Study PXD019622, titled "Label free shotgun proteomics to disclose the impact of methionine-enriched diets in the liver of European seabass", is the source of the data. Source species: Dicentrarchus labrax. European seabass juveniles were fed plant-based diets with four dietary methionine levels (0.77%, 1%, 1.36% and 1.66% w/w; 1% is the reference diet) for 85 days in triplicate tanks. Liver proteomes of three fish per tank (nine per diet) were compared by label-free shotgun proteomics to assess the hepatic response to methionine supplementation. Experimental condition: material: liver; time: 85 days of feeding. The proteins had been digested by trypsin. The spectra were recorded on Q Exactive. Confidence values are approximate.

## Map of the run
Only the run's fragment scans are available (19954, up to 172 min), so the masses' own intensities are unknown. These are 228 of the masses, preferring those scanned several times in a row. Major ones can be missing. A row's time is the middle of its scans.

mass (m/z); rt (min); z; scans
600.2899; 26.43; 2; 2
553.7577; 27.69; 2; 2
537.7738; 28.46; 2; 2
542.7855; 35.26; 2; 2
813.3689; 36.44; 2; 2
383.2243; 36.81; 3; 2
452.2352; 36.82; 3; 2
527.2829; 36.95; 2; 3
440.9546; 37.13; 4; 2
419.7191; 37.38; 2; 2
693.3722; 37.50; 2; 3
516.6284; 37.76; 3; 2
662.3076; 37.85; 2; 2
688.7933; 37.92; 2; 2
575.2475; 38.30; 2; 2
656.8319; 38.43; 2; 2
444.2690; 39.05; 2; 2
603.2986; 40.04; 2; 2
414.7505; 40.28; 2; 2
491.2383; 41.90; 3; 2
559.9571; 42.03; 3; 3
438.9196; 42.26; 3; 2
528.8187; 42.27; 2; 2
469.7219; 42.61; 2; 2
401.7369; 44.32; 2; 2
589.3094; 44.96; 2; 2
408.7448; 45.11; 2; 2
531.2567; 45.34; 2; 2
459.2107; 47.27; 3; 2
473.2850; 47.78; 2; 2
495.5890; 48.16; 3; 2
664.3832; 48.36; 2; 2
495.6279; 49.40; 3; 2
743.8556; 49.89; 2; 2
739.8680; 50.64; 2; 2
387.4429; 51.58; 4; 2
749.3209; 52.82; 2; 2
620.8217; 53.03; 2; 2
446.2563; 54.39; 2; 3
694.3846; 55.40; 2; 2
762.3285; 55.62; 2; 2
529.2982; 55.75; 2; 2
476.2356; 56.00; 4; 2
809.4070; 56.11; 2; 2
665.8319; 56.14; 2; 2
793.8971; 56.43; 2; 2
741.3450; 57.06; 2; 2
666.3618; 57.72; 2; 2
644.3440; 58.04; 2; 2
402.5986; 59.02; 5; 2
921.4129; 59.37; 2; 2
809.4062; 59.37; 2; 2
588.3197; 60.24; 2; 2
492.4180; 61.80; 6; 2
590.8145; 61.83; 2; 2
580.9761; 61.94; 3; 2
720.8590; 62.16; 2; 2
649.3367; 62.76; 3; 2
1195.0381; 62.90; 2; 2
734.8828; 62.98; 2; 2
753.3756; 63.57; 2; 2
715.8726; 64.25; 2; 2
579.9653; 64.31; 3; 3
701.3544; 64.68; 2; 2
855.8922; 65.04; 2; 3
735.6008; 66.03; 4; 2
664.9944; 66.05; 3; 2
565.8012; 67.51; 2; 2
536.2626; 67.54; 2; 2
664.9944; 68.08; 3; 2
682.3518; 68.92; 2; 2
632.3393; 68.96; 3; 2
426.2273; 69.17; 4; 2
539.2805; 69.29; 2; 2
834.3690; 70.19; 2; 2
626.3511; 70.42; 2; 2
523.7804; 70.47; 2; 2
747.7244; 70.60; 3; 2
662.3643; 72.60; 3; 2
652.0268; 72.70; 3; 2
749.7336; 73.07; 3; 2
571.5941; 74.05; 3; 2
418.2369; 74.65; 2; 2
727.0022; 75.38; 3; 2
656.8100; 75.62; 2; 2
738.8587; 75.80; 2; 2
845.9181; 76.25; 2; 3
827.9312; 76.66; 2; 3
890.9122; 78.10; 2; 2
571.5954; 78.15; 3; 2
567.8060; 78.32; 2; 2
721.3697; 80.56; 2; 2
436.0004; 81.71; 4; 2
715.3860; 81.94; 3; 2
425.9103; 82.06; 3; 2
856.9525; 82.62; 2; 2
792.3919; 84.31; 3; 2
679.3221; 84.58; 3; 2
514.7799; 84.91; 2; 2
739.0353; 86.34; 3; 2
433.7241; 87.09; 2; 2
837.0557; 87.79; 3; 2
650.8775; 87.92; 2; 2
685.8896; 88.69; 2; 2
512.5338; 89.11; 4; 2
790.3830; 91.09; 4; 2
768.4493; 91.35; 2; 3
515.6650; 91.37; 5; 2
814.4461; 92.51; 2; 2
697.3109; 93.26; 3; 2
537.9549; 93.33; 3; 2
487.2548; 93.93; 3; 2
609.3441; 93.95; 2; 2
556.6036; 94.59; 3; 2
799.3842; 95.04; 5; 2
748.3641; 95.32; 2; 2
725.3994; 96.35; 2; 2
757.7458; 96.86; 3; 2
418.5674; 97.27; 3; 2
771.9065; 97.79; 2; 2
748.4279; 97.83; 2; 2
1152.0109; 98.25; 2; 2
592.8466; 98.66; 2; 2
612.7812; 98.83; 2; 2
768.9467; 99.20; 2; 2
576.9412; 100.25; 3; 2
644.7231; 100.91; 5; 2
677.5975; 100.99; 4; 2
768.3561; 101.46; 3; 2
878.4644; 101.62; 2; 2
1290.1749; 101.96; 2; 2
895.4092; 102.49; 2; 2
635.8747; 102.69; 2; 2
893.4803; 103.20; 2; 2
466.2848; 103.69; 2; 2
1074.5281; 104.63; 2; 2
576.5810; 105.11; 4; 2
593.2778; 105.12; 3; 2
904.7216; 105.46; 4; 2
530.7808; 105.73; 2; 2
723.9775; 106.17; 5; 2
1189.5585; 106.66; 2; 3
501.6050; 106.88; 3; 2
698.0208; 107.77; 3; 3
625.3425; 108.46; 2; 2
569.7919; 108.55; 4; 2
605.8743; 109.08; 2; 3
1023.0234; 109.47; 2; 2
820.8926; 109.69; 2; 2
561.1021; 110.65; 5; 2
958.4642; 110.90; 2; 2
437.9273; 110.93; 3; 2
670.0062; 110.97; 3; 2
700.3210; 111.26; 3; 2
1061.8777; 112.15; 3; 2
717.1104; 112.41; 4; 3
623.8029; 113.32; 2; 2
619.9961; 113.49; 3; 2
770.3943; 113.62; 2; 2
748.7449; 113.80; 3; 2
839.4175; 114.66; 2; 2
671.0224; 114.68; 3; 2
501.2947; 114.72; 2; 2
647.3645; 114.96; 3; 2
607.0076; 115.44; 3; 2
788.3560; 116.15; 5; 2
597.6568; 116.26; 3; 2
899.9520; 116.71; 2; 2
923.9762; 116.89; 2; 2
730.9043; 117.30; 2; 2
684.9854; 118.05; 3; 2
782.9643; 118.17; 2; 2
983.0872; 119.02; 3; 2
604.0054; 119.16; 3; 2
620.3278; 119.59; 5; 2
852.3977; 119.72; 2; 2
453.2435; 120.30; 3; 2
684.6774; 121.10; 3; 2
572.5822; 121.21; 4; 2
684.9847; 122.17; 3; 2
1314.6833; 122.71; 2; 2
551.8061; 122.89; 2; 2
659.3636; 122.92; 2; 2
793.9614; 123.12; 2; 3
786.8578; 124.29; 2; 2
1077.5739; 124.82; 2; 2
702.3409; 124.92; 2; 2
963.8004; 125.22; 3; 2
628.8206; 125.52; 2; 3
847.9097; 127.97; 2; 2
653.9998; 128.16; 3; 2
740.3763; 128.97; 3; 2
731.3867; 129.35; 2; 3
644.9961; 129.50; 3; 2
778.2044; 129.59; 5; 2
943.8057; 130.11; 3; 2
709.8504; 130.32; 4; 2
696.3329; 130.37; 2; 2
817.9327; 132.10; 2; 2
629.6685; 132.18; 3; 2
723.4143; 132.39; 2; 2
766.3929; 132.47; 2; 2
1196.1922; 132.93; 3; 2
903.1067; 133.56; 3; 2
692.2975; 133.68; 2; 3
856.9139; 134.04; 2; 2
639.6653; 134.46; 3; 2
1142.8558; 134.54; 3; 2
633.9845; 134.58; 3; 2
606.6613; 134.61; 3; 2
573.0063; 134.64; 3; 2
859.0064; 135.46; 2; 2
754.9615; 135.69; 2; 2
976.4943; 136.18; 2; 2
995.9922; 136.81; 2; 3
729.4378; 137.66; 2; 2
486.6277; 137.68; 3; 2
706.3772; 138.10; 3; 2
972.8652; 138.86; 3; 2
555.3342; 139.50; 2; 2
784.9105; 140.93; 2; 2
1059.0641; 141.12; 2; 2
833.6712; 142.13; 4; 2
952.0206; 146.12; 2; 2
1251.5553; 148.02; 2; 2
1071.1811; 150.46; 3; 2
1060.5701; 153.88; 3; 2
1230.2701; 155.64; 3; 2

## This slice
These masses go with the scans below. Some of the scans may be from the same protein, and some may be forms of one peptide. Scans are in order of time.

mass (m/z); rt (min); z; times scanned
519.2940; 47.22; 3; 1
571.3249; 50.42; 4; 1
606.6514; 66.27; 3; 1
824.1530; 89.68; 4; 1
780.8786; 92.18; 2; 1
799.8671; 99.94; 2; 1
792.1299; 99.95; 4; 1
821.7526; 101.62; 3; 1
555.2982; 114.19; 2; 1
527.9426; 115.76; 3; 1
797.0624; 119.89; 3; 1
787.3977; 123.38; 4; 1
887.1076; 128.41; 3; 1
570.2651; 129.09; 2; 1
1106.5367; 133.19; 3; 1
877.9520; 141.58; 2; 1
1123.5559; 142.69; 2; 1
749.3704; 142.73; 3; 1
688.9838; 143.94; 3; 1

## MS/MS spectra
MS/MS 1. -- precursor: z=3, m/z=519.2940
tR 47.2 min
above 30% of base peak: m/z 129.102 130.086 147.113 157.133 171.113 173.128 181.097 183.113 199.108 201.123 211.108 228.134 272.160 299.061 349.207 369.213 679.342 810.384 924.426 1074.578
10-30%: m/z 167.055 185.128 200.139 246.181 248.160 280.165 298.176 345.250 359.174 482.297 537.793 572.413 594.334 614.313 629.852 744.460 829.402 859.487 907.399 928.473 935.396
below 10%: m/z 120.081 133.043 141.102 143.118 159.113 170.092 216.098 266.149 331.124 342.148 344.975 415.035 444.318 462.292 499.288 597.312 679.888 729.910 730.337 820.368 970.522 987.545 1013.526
Potential peptides: {"PTVAISQDGDKVVVK": "99%"}
Explained peaks: 129.102 -> y1-H2O, 130.086 -> y1-NH3, 147.113 -> y1, 157.133 -> int AI-CO, 171.113 -> a2, 173.128 -> y3^2+, 181.097 -> b2-H2O, 183.113 -> int TV-H2O, 185.128 -> int AI, 199.108 -> b2, 201.123 -> int TV, 216.098 -> int SQ, 246.181 -> y2, 272.160 -> int TVA, 280.165 -> b3-H2O, 298.176 -> b3, 331.124 -> int SQD, 345.250 -> y3, 369.213 -> b4, 444.318 -> y4, 482.297 -> b5, 537.793 -> y10^2+, 572.413 -> y5, 594.334 -> y11^2+, 597.312 -> b12-H2O^2+, 629.852 -> y12^2+, 729.910 -> y14^2+, 744.460 -> y7, 859.487 -> y8, 970.522 -> y9-NH3, 987.545 -> y9, 1074.578 -> y10

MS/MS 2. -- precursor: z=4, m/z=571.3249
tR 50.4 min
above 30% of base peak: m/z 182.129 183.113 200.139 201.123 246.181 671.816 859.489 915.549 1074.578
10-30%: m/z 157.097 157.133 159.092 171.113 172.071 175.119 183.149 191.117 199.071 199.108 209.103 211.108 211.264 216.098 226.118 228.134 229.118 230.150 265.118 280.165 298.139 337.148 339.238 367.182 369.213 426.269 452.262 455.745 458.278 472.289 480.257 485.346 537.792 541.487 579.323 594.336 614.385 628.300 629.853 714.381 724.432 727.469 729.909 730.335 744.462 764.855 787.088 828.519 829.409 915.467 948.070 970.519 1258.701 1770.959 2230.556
Compared with scan 1, the neutral mass is about 726.41 Da heavier. Shared peaks include that scan's y2, y7, y8, y10, y10^2+, y11^2+, y12^2+ and y14^2+.
Potential peptides: {"QVGNVTKPTVAISQDGDKVVVK": "90%"}
Explained peaks: 200.139 -> a2, 211.108 -> b2-NH3, 228.134 -> b2, 246.181 -> y2, 369.213 -> int PTVA, 426.269 -> int VTKP, 480.257 -> b5-H2O, 537.792 -> y10^2+, 594.336 -> y11^2+, 629.853 -> y12^2+, 729.909 -> y14^2+, 744.462 -> y7, 859.489 -> y8, 970.519 -> y9-NH3, 1074.578 -> y10, 1258.701 -> y12

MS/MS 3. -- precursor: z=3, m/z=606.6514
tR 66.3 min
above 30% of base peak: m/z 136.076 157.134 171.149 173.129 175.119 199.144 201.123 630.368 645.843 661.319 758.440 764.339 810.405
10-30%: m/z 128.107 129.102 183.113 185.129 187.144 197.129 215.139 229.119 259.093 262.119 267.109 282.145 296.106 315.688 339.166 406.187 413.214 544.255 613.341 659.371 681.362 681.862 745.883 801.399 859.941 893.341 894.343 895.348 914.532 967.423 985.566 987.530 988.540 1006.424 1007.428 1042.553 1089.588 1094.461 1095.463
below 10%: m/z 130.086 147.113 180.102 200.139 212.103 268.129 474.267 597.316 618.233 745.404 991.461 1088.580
Potential peptides: {"VVEEAPSTFLDPTTRR": "99%"}
Explained peaks: 171.149 -> a2, 175.119 -> y1, 199.144 -> b2, 315.688 -> y5^2+, 597.316 -> y10^2+, 613.341 -> y5-NH3, 630.368 -> y5, 645.843 -> y11^2+, 661.319 -> int PSTFLD, 681.362 -> y12^2+, 681.862 -> y12^2+ isotope, 745.883 -> y13^2+, 801.399 -> y14-H2O^2+, 810.405 -> y14^2+, 859.941 -> y15^2+, 987.530 -> y8-H2O, 1088.580 -> y9-H2O

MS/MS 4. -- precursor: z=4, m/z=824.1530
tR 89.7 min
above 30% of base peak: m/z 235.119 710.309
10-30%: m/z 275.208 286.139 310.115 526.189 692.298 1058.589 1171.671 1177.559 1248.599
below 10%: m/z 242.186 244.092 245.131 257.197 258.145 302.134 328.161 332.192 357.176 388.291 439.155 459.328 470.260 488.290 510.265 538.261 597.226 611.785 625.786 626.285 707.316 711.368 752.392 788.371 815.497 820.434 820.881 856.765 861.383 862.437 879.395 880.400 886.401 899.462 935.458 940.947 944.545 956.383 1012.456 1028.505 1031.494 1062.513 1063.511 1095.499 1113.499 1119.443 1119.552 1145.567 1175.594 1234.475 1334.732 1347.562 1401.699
Potential peptides: {"LASEHGDPHLC(+57.02)DFLETHYLNEQVEAIKK": "90%"}
Explained peaks: 257.197 -> y2-H2O, 275.208 -> y2, 310.115 -> int HGD, 357.176 -> int LNE, 388.291 -> y3, 439.155 -> int EHGD, 459.328 -> y4, 510.265 -> a5, 538.261 -> b5, 692.298 -> b7-H2O, 710.309 -> b7, 815.497 -> y7, 861.383 -> b15^2+, 899.462 -> y15-NH3^2+, 944.545 -> y8, 1058.589 -> y9, 1171.671 -> y10, 1175.594 -> y19^2+, 1334.732 -> y11

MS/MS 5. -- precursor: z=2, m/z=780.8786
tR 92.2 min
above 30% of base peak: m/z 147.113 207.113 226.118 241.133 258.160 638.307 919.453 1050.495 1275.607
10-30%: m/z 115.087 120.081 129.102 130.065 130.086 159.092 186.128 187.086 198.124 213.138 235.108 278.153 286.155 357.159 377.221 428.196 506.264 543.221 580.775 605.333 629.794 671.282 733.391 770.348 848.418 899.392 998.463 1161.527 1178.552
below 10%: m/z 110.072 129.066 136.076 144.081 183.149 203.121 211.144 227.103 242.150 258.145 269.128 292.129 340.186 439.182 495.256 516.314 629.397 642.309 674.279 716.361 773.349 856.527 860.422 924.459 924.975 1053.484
Potential peptides: {"WVPQMADQVEVMK": "99%"}
Explained peaks: 129.102 -> y1-H2O, 130.086 -> y1-NH3, 147.113 -> y1, 159.092 -> imm(W), 198.124 -> int PQ-CO, 226.118 -> int PQ, 258.160 -> a2, 278.153 -> y2, 286.155 -> b2, 357.159 -> int PQM, 377.221 -> y3, 428.196 -> int PQMA, 506.264 -> y4, 543.221 -> int PQMAD, 580.775 -> y10-H2O^2+, 605.333 -> y5, 629.794 -> y11-NH3^2+, 638.307 -> y11^2+, 642.309 -> b5, 671.282 -> int PQMADQ, 716.361 -> y6-NH3, 733.391 -> y6, 848.418 -> y7, 919.453 -> y8, 1050.495 -> y9, 1161.527 -> y10-NH3, 1178.552 -> y10, 1275.607 -> y11

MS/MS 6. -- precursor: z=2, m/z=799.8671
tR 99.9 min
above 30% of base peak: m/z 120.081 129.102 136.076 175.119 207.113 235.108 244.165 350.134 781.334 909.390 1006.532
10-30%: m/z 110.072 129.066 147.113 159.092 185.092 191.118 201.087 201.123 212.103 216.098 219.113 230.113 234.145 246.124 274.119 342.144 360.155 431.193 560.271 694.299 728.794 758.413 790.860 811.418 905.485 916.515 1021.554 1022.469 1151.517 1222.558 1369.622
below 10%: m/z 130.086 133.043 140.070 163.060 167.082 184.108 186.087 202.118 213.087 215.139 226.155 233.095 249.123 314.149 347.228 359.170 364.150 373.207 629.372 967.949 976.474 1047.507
Potential peptides: {"QTFAELQSC(+57.02)LMDR": "99%"}
Explained peaks: 120.081 -> imm(F), 133.043 -> imm(C(cam)), 175.119 -> y1, 202.118 -> a2, 212.103 -> b2-H2O, 213.087 -> b2-NH3, 230.113 -> b2, 359.170 -> b3-H2O, 360.155 -> b3-NH3, 431.193 -> b4-NH3, 694.299 -> y5, 781.334 -> y6, 790.860 -> precursor-H2O^2+, 909.390 -> y7, 1022.469 -> y8, 1151.517 -> y9, 1222.558 -> y10, 1369.622 -> y11

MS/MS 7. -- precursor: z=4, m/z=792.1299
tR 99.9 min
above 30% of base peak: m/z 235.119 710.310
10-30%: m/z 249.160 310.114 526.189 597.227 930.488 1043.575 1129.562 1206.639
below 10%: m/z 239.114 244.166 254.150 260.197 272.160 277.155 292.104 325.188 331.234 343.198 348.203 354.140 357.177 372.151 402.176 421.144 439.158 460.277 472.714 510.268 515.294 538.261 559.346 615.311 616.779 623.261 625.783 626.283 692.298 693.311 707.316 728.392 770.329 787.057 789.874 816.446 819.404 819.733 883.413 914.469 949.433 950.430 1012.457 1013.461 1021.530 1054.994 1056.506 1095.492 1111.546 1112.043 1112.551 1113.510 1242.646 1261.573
Against scan 4, this peptide measures about 128.09 Da lighter. Shared peaks include that scan's b5 and b7. Shifted by that mass: that scan's y3 to 260.197 (y2 here), y4 to 331.234 (y3 here), y8 to 816.446 (y7 here), y9 to 930.488 (y8 here), y10 to 1043.575 (y9 here).
Potential peptides: {"LASEHGDPHLC(+57.02)DFLETHYLNEQVEAIK": "99%"}
Explained peaks: 235.119 -> int PH, 239.114 -> int TH, 244.166 -> a3, 249.160 -> int YL-CO, 254.150 -> b3-H2O, 260.197 -> y2, 272.160 -> b3, 277.155 -> int YL, 310.114 -> int HGD, 331.234 -> y3, 348.203 -> int PHL, 354.140 -> int SEH, 357.177 -> int LNE, 372.151 -> int NEQ, 402.176 -> int THY, 439.158 -> int EHGD, 460.277 -> y4, 472.714 -> b9^2+, 510.268 -> a5, 538.261 -> b5, 559.346 -> y5, 623.261 -> int PHLC(+57.02)D, 692.298 -> b7-H2O, 710.310 -> b7, 770.329 -> int PHLC(+57.02)DF, 787.057 -> y19^3+, 816.446 -> y7, 819.404 -> y20^3+, 819.733 -> y20^3+ isotope, 930.488 -> y8, 1043.575 -> y9, 1054.994 -> y17^2+, 1111.546 -> y18^2+, 1112.043 -> y18^2+ isotope, 1112.551 -> y18^2+ 2nd isotope, 1206.639 -> y10

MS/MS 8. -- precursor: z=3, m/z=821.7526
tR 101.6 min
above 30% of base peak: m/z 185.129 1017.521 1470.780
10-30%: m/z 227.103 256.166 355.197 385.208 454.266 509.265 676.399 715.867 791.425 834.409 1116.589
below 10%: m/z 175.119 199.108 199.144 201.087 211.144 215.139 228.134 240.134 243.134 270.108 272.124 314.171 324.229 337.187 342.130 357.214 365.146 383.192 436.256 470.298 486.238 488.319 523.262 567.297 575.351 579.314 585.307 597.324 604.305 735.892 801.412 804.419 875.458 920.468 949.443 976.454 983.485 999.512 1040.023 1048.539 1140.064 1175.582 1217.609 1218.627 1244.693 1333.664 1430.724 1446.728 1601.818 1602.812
Potential peptides: {"LAAELNSYMPEKVPEDTSSILR": "99%"}
Explained peaks: 175.119 -> y1, 185.129 -> b2, 199.108 -> int PE-CO, 201.087 -> int AE, 215.139 -> int EL-CO, 227.103 -> int PE, 228.134 -> int LN, 243.134 -> int EL, 256.166 -> b3, 272.124 -> int AAE, 314.171 -> int AEL, 337.187 -> int PEK-H2O, 342.130 -> int PED, 355.197 -> int PEK, 357.214 -> a4, 365.146 -> int NSY, 385.208 -> b4, 454.266 -> int PEKV, 486.238 -> int MPEK, 488.319 -> y4, 509.265 -> y9^2+, 575.351 -> y5, 676.399 -> y6, 735.892 -> y13^2+, 791.425 -> y7, 801.412 -> y14^2+, 920.468 -> y8, 983.485 -> y17^2+, 999.512 -> y9-H2O, 1017.521 -> y9, 1040.023 -> y18^2+, 1116.589 -> y10, 1140.064 -> y20^2+, 1175.582 -> y21^2+, 1244.693 -> y11, 1446.728 -> b13, 1470.780 -> y13, 1601.818 -> y14, 1602.812 -> y14 isotope

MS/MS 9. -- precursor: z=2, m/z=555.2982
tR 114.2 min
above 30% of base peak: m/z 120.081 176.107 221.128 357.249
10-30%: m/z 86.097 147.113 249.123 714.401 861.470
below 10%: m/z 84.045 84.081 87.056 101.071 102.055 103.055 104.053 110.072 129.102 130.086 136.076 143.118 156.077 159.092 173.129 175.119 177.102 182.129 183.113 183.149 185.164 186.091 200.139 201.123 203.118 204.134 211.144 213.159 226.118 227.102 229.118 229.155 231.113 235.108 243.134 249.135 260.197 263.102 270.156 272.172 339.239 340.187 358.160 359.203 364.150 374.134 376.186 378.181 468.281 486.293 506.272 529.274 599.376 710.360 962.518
Potential peptides: {"FTFDLEPLK": "99%"}
Explained peaks: 84.045 -> imm(E-H2O), 84.081 -> imm(K-NH3), 86.097 -> imm(L/I), 102.055 -> imm(E), 120.081 -> imm(F), 129.102 -> y1-H2O, 130.086 -> y1-NH3, 147.113 -> y1, 183.149 -> int PL-CO, 201.123 -> int DL-CO, 211.144 -> int PL, 221.128 -> a2, 227.102 -> int EP, 229.118 -> int DL, 231.113 -> b2-H2O, 235.108 -> int FD-CO, 243.134 -> int LE, 249.123 -> b2, 260.197 -> y2, 263.102 -> int FD, 339.239 -> y3-H2O, 340.187 -> int LEP, 357.249 -> y3, 358.160 -> int DLE, 364.150 -> int TFD, 376.186 -> int FDL, 378.181 -> b3-H2O, 468.281 -> y4-H2O, 486.293 -> y4, 599.376 -> y5, 714.401 -> y6, 861.470 -> y7, 962.518 -> y8

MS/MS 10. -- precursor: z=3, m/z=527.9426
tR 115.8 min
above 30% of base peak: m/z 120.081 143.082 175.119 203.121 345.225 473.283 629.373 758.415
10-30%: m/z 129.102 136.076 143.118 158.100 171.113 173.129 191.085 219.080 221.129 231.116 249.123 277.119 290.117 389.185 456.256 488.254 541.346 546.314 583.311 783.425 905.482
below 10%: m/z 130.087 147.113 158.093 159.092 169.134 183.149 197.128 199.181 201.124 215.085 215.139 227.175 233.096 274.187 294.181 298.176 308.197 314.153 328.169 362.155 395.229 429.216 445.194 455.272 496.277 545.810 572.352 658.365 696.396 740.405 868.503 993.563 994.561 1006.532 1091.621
Potential peptides: {"MVMTLTFEGVQAVR": "99%"}
Explained peaks: 120.081 -> imm(F), 143.118 -> int AV-CO, 158.093 -> y1-NH3, 171.113 -> int AV, 175.119 -> y1, 197.128 -> int TL-H2O, 203.121 -> a2, 215.085 -> int MT-H2O, 215.139 -> int TL, 221.129 -> int TF-CO, 231.116 -> b2, 233.096 -> int MT, 249.123 -> int TF, 274.187 -> y2, 277.119 -> int FE, 345.225 -> y3, 362.155 -> b3, 445.194 -> b4-H2O, 455.272 -> y4-H2O, 456.256 -> y4-NH3, 473.283 -> y4, 572.352 -> y5, 629.373 -> y6, 740.405 -> y7-H2O, 758.415 -> y7, 905.482 -> y8, 1006.532 -> y9
Probable second peptide in the scan: SMAVVPPISLSTTFK (3+, m/z 526.63): 147.113 -> y1, 219.080 -> b2, 290.117 -> b3, 294.181 -> y2, 389.185 -> b4, 395.229 -> y3, 488.254 -> b5, 496.277 -> y4, 583.311 -> y5, 696.396 -> y6, 783.425 -> y7, 993.563 -> y9

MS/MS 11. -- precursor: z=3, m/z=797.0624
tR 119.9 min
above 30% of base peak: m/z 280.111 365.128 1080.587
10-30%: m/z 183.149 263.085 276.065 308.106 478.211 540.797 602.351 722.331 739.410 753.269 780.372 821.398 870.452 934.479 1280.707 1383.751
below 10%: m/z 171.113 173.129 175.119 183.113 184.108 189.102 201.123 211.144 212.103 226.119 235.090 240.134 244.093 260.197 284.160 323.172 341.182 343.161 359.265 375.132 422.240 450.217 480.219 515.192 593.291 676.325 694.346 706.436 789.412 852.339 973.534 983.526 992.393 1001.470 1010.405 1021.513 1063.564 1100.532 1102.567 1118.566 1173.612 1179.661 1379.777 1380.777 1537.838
Potential peptides: {"C(+57.02)FGLC(+57.02)DVGTVTVPLMHNEVIK": "99%"}
Explained peaks: 171.113 -> int GL, 173.129 -> int TV-CO, 183.113 -> int TV-H2O, 183.149 -> int PL-CO, 201.123 -> int TV, 211.144 -> int PL, 244.093 -> int NE, 260.197 -> y2, 276.065 -> int C(+57.02)D, 280.111 -> a2, 308.106 -> b2, 343.161 -> int NEV, 359.265 -> y3, 365.128 -> b3, 375.132 -> int C(+57.02)DV, 450.217 -> a4, 478.211 -> b4, 480.219 -> int HNEV, 540.797 -> y9^2+, 602.351 -> y5, 722.331 -> int PLMHNE, 739.410 -> y6, 753.269 -> b6, 852.339 -> b7, 870.452 -> y7, 983.526 -> y8, 992.393 -> b9-H2O, 1010.405 -> b9, 1063.564 -> y9-NH3, 1080.587 -> y9, 1179.661 -> y10, 1280.707 -> y11, 1379.777 -> y12, 1380.777 -> y12 isotope, 1537.838 -> y14

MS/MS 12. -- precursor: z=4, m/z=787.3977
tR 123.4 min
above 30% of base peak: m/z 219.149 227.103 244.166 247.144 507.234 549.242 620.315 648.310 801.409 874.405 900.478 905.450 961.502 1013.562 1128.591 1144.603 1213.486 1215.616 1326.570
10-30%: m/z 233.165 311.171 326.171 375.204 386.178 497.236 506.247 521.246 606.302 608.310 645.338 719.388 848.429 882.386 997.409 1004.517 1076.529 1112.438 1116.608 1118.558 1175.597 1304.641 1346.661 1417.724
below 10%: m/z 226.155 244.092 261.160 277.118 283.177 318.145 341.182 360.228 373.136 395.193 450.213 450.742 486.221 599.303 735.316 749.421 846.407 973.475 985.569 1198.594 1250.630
Potential peptides: {"RDNYVPEVSALDQELIEVDPDTKEMLK": "90%"}
Explained peaks: 326.171 -> int VPE, 373.136 -> int DQE, 386.178 -> b3, 486.221 -> int LDQE, 521.246 -> a4, 549.242 -> b4, 620.315 -> a5, 648.310 -> b5, 749.421 -> y6, 801.409 -> y21^3+, 846.407 -> a7, 874.405 -> b7, 961.502 -> y8, 973.475 -> b8, 1076.529 -> y9, 1175.597 -> y10, 1304.641 -> y11, 1417.724 -> y12
Probable second peptide in the scan: VFITDDFNDMMPK (2+, m/z 786.86): 244.166 -> y2, 247.144 -> b2, 360.228 -> b3, 375.204 -> y3, 506.247 -> y4, 735.316 -> y6, 882.386 -> y7, 997.409 -> y8, 1112.438 -> y9, 1213.486 -> y10, 1326.570 -> y11

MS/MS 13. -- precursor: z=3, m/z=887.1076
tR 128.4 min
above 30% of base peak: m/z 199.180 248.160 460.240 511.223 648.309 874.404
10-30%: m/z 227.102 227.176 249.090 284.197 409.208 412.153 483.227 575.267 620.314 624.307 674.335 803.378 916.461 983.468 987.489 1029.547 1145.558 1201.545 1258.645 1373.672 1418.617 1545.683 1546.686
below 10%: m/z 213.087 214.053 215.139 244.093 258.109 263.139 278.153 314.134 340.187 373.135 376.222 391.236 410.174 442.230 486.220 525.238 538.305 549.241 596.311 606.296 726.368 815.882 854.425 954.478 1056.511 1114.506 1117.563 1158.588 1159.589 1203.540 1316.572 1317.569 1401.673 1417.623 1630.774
Potential peptides: {"RDNYVPEISALDQELIEVDPDTK": "99%"}
Explained peaks: 199.180 -> int LI-CO, 213.087 -> int DP, 227.102 -> int PE, 227.176 -> int LI, 244.093 -> int DQ, 248.160 -> y2, 258.109 -> int QE, 263.139 -> int YV, 314.134 -> int PDT, 340.187 -> int PEI, 373.135 -> int DQE, 442.230 -> y4-H2O, 460.240 -> y4, 486.220 -> int LDQE, 549.241 -> b4, 575.267 -> y5, 620.314 -> a5, 648.309 -> b5, 674.335 -> y6, 803.378 -> y7, 815.882 -> b14^2+, 874.404 -> b7, 916.461 -> y8, 987.489 -> b8, 1029.547 -> y9, 1056.511 -> b9-H2O, 1117.563 -> a10, 1145.558 -> b10, 1158.588 -> y10, 1258.645 -> b11, 1373.672 -> b12, 1401.673 -> y12, 1630.774 -> b14

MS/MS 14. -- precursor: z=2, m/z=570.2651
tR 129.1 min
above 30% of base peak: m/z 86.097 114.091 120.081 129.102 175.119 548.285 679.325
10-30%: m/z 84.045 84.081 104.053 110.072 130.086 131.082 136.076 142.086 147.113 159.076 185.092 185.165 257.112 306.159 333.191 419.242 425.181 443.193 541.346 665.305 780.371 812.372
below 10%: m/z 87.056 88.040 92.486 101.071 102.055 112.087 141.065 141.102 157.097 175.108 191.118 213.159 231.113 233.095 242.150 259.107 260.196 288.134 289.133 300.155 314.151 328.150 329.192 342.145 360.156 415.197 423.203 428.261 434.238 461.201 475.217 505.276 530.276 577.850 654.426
Potential peptides: {"(+42.01)-VDAFC(+57.02)ATWK": "99%"}
Explained peaks: 84.081 -> imm(K-NH3), 88.040 -> imm(D), 114.091 -> a1, 120.081 -> imm(F), 129.102 -> y1-H2O, 130.086 -> y1-NH3, 142.086 -> b1, 147.113 -> y1, 257.112 -> b2, 300.155 -> a3, 328.150 -> b3, 333.191 -> y2, 434.238 -> y3, 475.217 -> b4, 505.276 -> y4, 665.305 -> y5, 812.372 -> y6

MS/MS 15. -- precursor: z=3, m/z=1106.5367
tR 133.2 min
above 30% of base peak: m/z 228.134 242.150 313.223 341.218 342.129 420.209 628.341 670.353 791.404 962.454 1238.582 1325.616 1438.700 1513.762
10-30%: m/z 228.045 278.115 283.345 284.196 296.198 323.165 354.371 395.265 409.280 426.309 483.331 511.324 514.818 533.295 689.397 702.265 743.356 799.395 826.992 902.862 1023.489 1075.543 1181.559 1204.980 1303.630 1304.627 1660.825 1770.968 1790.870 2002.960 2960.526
Potential peptides: {"LGAVLGVNYAEDNPDEFPINNIYEHLGSEK": "90%"}
Explained peaks: 228.134 -> int GAV, 242.150 -> b3, 284.196 -> int AVL, 313.223 -> a4, 341.218 -> b4, 342.129 -> int PDE, 420.209 -> y4, 483.331 -> a6, 511.324 -> b6, 533.295 -> y5, 670.353 -> y6, 799.395 -> y7, 962.454 -> y8, 1075.543 -> y9, 1303.630 -> y11, 1304.627 -> y11 isotope, 1513.762 -> y13, 1660.825 -> y14

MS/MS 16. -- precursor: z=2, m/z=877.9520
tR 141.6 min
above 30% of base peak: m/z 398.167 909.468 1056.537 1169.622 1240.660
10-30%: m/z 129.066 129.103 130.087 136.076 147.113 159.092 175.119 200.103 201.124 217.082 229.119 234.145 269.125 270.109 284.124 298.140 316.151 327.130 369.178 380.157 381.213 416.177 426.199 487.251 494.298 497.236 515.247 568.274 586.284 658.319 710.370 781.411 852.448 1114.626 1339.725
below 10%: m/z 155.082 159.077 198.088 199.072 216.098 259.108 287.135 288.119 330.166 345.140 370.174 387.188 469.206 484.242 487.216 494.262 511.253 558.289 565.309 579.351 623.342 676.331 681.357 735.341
Potential peptides: {"AGASEVAIFGAASELFSK": "99%"}
Explained peaks: 129.066 -> b2, 129.103 -> y1-H2O, 130.087 -> y1-NH3, 147.113 -> y1, 159.077 -> int AS, 198.088 -> int GAS-H2O, 199.072 -> int SE-H2O, 200.103 -> b3, 201.124 -> int EV-CO, 216.098 -> int GAS, 217.082 -> int SE, 229.119 -> int EV, 234.145 -> y2, 269.125 -> b4-H2O, 270.109 -> int ASE-H2O, 287.135 -> b4, 288.119 -> int ASE, 298.140 -> int SEV-H2O, 316.151 -> int SEV, 330.166 -> int SEL, 345.140 -> int GASE, 381.213 -> y3, 387.188 -> int ASEV, 398.167 -> b5-H2O, 416.177 -> b5, 487.251 -> a6, 494.298 -> y4, 497.236 -> b6-H2O, 515.247 -> b6, 558.289 -> a7, 568.274 -> b7-H2O, 586.284 -> b7, 623.342 -> y5, 681.357 -> b8-H2O, 710.370 -> y6, 781.411 -> y7, 852.448 -> y8, 909.468 -> y9, 1056.537 -> y10, 1169.622 -> y11, 1240.660 -> y12, 1339.725 -> y13

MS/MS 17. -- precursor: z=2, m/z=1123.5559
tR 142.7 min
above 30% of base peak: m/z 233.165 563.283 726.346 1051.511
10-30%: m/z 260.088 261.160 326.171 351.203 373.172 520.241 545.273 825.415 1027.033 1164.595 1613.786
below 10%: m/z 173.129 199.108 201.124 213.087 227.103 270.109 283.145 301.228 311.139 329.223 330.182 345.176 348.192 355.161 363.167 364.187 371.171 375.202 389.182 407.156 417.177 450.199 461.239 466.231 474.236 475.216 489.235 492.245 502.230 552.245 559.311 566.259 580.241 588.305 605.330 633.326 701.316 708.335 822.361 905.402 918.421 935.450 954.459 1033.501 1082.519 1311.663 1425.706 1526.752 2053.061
Potential peptides: {"FISGDISTNFLPEVYPDGFK": "99%"}
Explained peaks: 173.129 -> int IS-CO, 199.108 -> int PE-CO, 201.124 -> int IS, 213.087 -> int PD, 227.103 -> int PE, 233.165 -> a2, 260.088 -> int SGD, 261.160 -> b2, 270.109 -> int PDG, 326.171 -> int PEV, 330.182 -> b3-H2O, 348.192 -> b3, 351.203 -> y3, 363.167 -> int TNF, 373.172 -> int ISGD, 375.202 -> int NFL, 417.177 -> int PDGF, 450.199 -> int STNF, 466.231 -> y4, 475.216 -> int VYPD, 489.235 -> int PEVY, 492.245 -> a5, 502.230 -> b5-H2O, 520.241 -> b5, 545.273 -> y5-H2O, 563.283 -> y5, 605.330 -> a6, 633.326 -> b6, 701.316 -> int PEVYPD, 708.335 -> y6-H2O, 726.346 -> y6, 825.415 -> y7, 918.421 -> b9-NH3, 935.450 -> b9, 954.459 -> y8, 1033.501 -> y9-H2O, 1051.511 -> y9, 1082.519 -> b10, 1164.595 -> y10, 1311.663 -> y11, 1425.706 -> y12, 1526.752 -> y13, 1613.786 -> y14

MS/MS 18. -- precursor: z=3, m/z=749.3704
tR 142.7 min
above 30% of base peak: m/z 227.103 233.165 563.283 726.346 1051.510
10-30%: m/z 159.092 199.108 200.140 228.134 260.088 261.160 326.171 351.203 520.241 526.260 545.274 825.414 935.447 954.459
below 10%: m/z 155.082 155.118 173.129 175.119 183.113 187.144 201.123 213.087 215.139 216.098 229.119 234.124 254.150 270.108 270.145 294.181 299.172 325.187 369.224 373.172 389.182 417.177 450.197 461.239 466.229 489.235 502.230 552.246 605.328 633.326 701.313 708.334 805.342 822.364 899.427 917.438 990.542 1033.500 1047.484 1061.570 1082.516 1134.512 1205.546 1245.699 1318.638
The same neutral mass as scan 17, at another charge and at about the same time. Recurring here: that scan's b10, y3, y4, y5, y6, y7, y8 and y9.
Potential peptides: {"FISGDISTNFLPEVYPDGFK": "99%"}
Explained peaks: 173.129 -> int IS-CO, 183.113 -> int IS-H2O, 199.108 -> int PE-CO, 201.123 -> int IS, 213.087 -> int PD, 216.098 -> int TN, 227.103 -> int PE, 229.119 -> int DI, 233.165 -> a2, 260.088 -> int SGD, 261.160 -> b2, 270.108 -> int PDG, 294.181 -> y2, 326.171 -> int PEV, 351.203 -> y3, 373.172 -> int ISGD, 417.177 -> int PDGF, 450.197 -> int STNF, 466.229 -> y4, 489.235 -> int PEVY, 502.230 -> b5-H2O, 520.241 -> b5, 526.260 -> y9^2+, 545.274 -> y5-H2O, 563.283 -> y5, 605.328 -> a6, 633.326 -> b6, 701.313 -> int PEVYPD, 708.334 -> y6-H2O, 726.346 -> y6, 825.414 -> y7, 917.438 -> b9-H2O, 935.447 -> b9, 954.459 -> y8, 1033.500 -> y9-H2O, 1051.510 -> y9, 1082.516 -> b10

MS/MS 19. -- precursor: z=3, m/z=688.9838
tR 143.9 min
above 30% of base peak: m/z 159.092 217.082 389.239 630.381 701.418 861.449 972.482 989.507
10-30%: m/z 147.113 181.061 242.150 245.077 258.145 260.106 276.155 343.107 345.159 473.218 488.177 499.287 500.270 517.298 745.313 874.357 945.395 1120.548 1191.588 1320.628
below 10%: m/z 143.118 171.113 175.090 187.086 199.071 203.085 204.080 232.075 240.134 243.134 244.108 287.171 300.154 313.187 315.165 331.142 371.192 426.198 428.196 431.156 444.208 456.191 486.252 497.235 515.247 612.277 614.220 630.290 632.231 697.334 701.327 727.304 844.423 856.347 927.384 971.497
Potential peptides: {"DEWGSGLEAMQC(+57.02)ALQLEK": "99%"}
Explained peaks: 143.118 -> int GL-CO, 147.113 -> y1, 159.092 -> imm(W), 171.113 -> int GL, 175.090 -> int AM-CO, 203.085 -> int AM, 204.080 -> int C(+57.02)A-CO, 217.082 -> a2, 232.075 -> int C(+57.02)A, 242.150 -> int LQ, 243.134 -> int LE, 244.108 -> int WG, 245.077 -> b2, 258.145 -> y2-H2O, 260.106 -> int MQ, 276.155 -> y2, 300.154 -> int GLE, 313.187 -> int ALQ, 315.165 -> int GSGL, 331.142 -> int WGS, 345.159 -> int C(+57.02)AL, 371.192 -> int QLE, 389.239 -> y3, 431.156 -> b3, 473.218 -> int QC(+57.02)AL, 486.252 -> y8-H2O^2+, 488.177 -> b4, 499.287 -> y4-H2O, 500.270 -> y4-NH3, 517.298 -> y4, 614.220 -> b6-H2O, 630.381 -> y5, 632.231 -> b6, 701.418 -> y6, 727.304 -> b7-H2O, 745.313 -> b7, 844.423 -> y7-NH3, 856.347 -> b8-H2O, 861.449 -> y7, 874.357 -> b8, 927.384 -> b9-H2O, 945.395 -> b9, 971.497 -> y8-H2O, 972.482 -> y8-NH3, 989.507 -> y8, 1120.548 -> y9, 1191.588 -> y10, 1320.628 -> y11

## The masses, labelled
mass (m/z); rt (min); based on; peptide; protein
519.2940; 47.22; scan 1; PTVAISQDGDKVVVK; fabp7a
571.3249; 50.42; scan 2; QVGNVTKPTVAISQDGDKVVVK; fabp7a
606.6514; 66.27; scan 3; VVEEAPSTFLDPTTRR; pcca
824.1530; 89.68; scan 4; LASEHGDPHLC(+57.02)DFLETHYLNEQVEAIKK; Ferritin (A0A8C4NT77)
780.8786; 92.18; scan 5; WVPQMADQVEVMK; hmgcl
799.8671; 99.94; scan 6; QTFAELQSC(+57.02)LMDR; spats2
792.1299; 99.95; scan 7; LASEHGDPHLC(+57.02)DFLETHYLNEQVEAIK; Ferritin (A0A8C4NT77)
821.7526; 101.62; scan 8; LAAELNSYMPEKVPEDTSSILR; pcca
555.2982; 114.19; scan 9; FTFDLEPLK; spats2
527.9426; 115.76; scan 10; MVMTLTFEGVQAVR; fabp7a
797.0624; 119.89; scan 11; C(+57.02)FGLC(+57.02)DVGTVTVPLMHNEVIK; arsa
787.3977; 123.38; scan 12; RDNYVPEVSALDQELIEVDPDTKEMLK; Small ribosomal subunit protein eS17 (A0A8P4KQ87)
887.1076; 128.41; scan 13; RDNYVPEISALDQELIEVDPDTK; Small ribosomal subunit protein eS17 (A0A8C4I140)
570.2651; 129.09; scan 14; (+42.01)-VDAFC(+57.02)ATWK; fabp7a
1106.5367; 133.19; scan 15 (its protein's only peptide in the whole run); LGAVLGVNYAEDNPDEFPINNIYEHLGSEK; Caspase-1 (A0A8C4GGP4) (rests on one peptide)
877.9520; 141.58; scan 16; AGASEVAIFGAASELFSK; hmgcl
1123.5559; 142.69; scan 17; FISGDISTNFLPEVYPDGFK; pcca
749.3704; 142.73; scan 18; FISGDISTNFLPEVYPDGFK; pcca
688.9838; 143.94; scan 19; DEWGSGLEAMQC(+57.02)ALQLEK; Ferritin (A0A8C4NT77)

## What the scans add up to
- Scans 1, 2, 10 and 14: 4 peptides of Cellular retinoic acid-binding protein 1 (fabp7a, A0A8P4KRT7). These scans cover residues 2-10, 32-53 and 114-127 of its 132 residues.
- Scans 3, 8, 17 and 18: 3 peptides of Propionyl-CoA carboxylase alpha chain, mitochondrial (pcca, A0A8C4IAB3). These scans cover residues 258-273, 453-472 and 601-622 of its 687 residues.
- Scans 4, 7 and 19: 3 peptides of Ferritin (LOC127355820, A0A8C4NT77). These scans cover residues 92-109 and 121-148 of its 180 residues.
- Scans 5 and 16: 2 peptides of hydroxymethylglutaryl-CoA lyase (hmgcl, A0A8C4DDR1). These scans cover residues 93-105 and 131-148 of its 337 residues.
- Scans 6 and 9: 2 peptides of Spermatogenesis-associated serine-rich protein 2 (spats2, A0A8P4GMV6). These scans cover residues 260-272 and 342-350 of its 490 residues.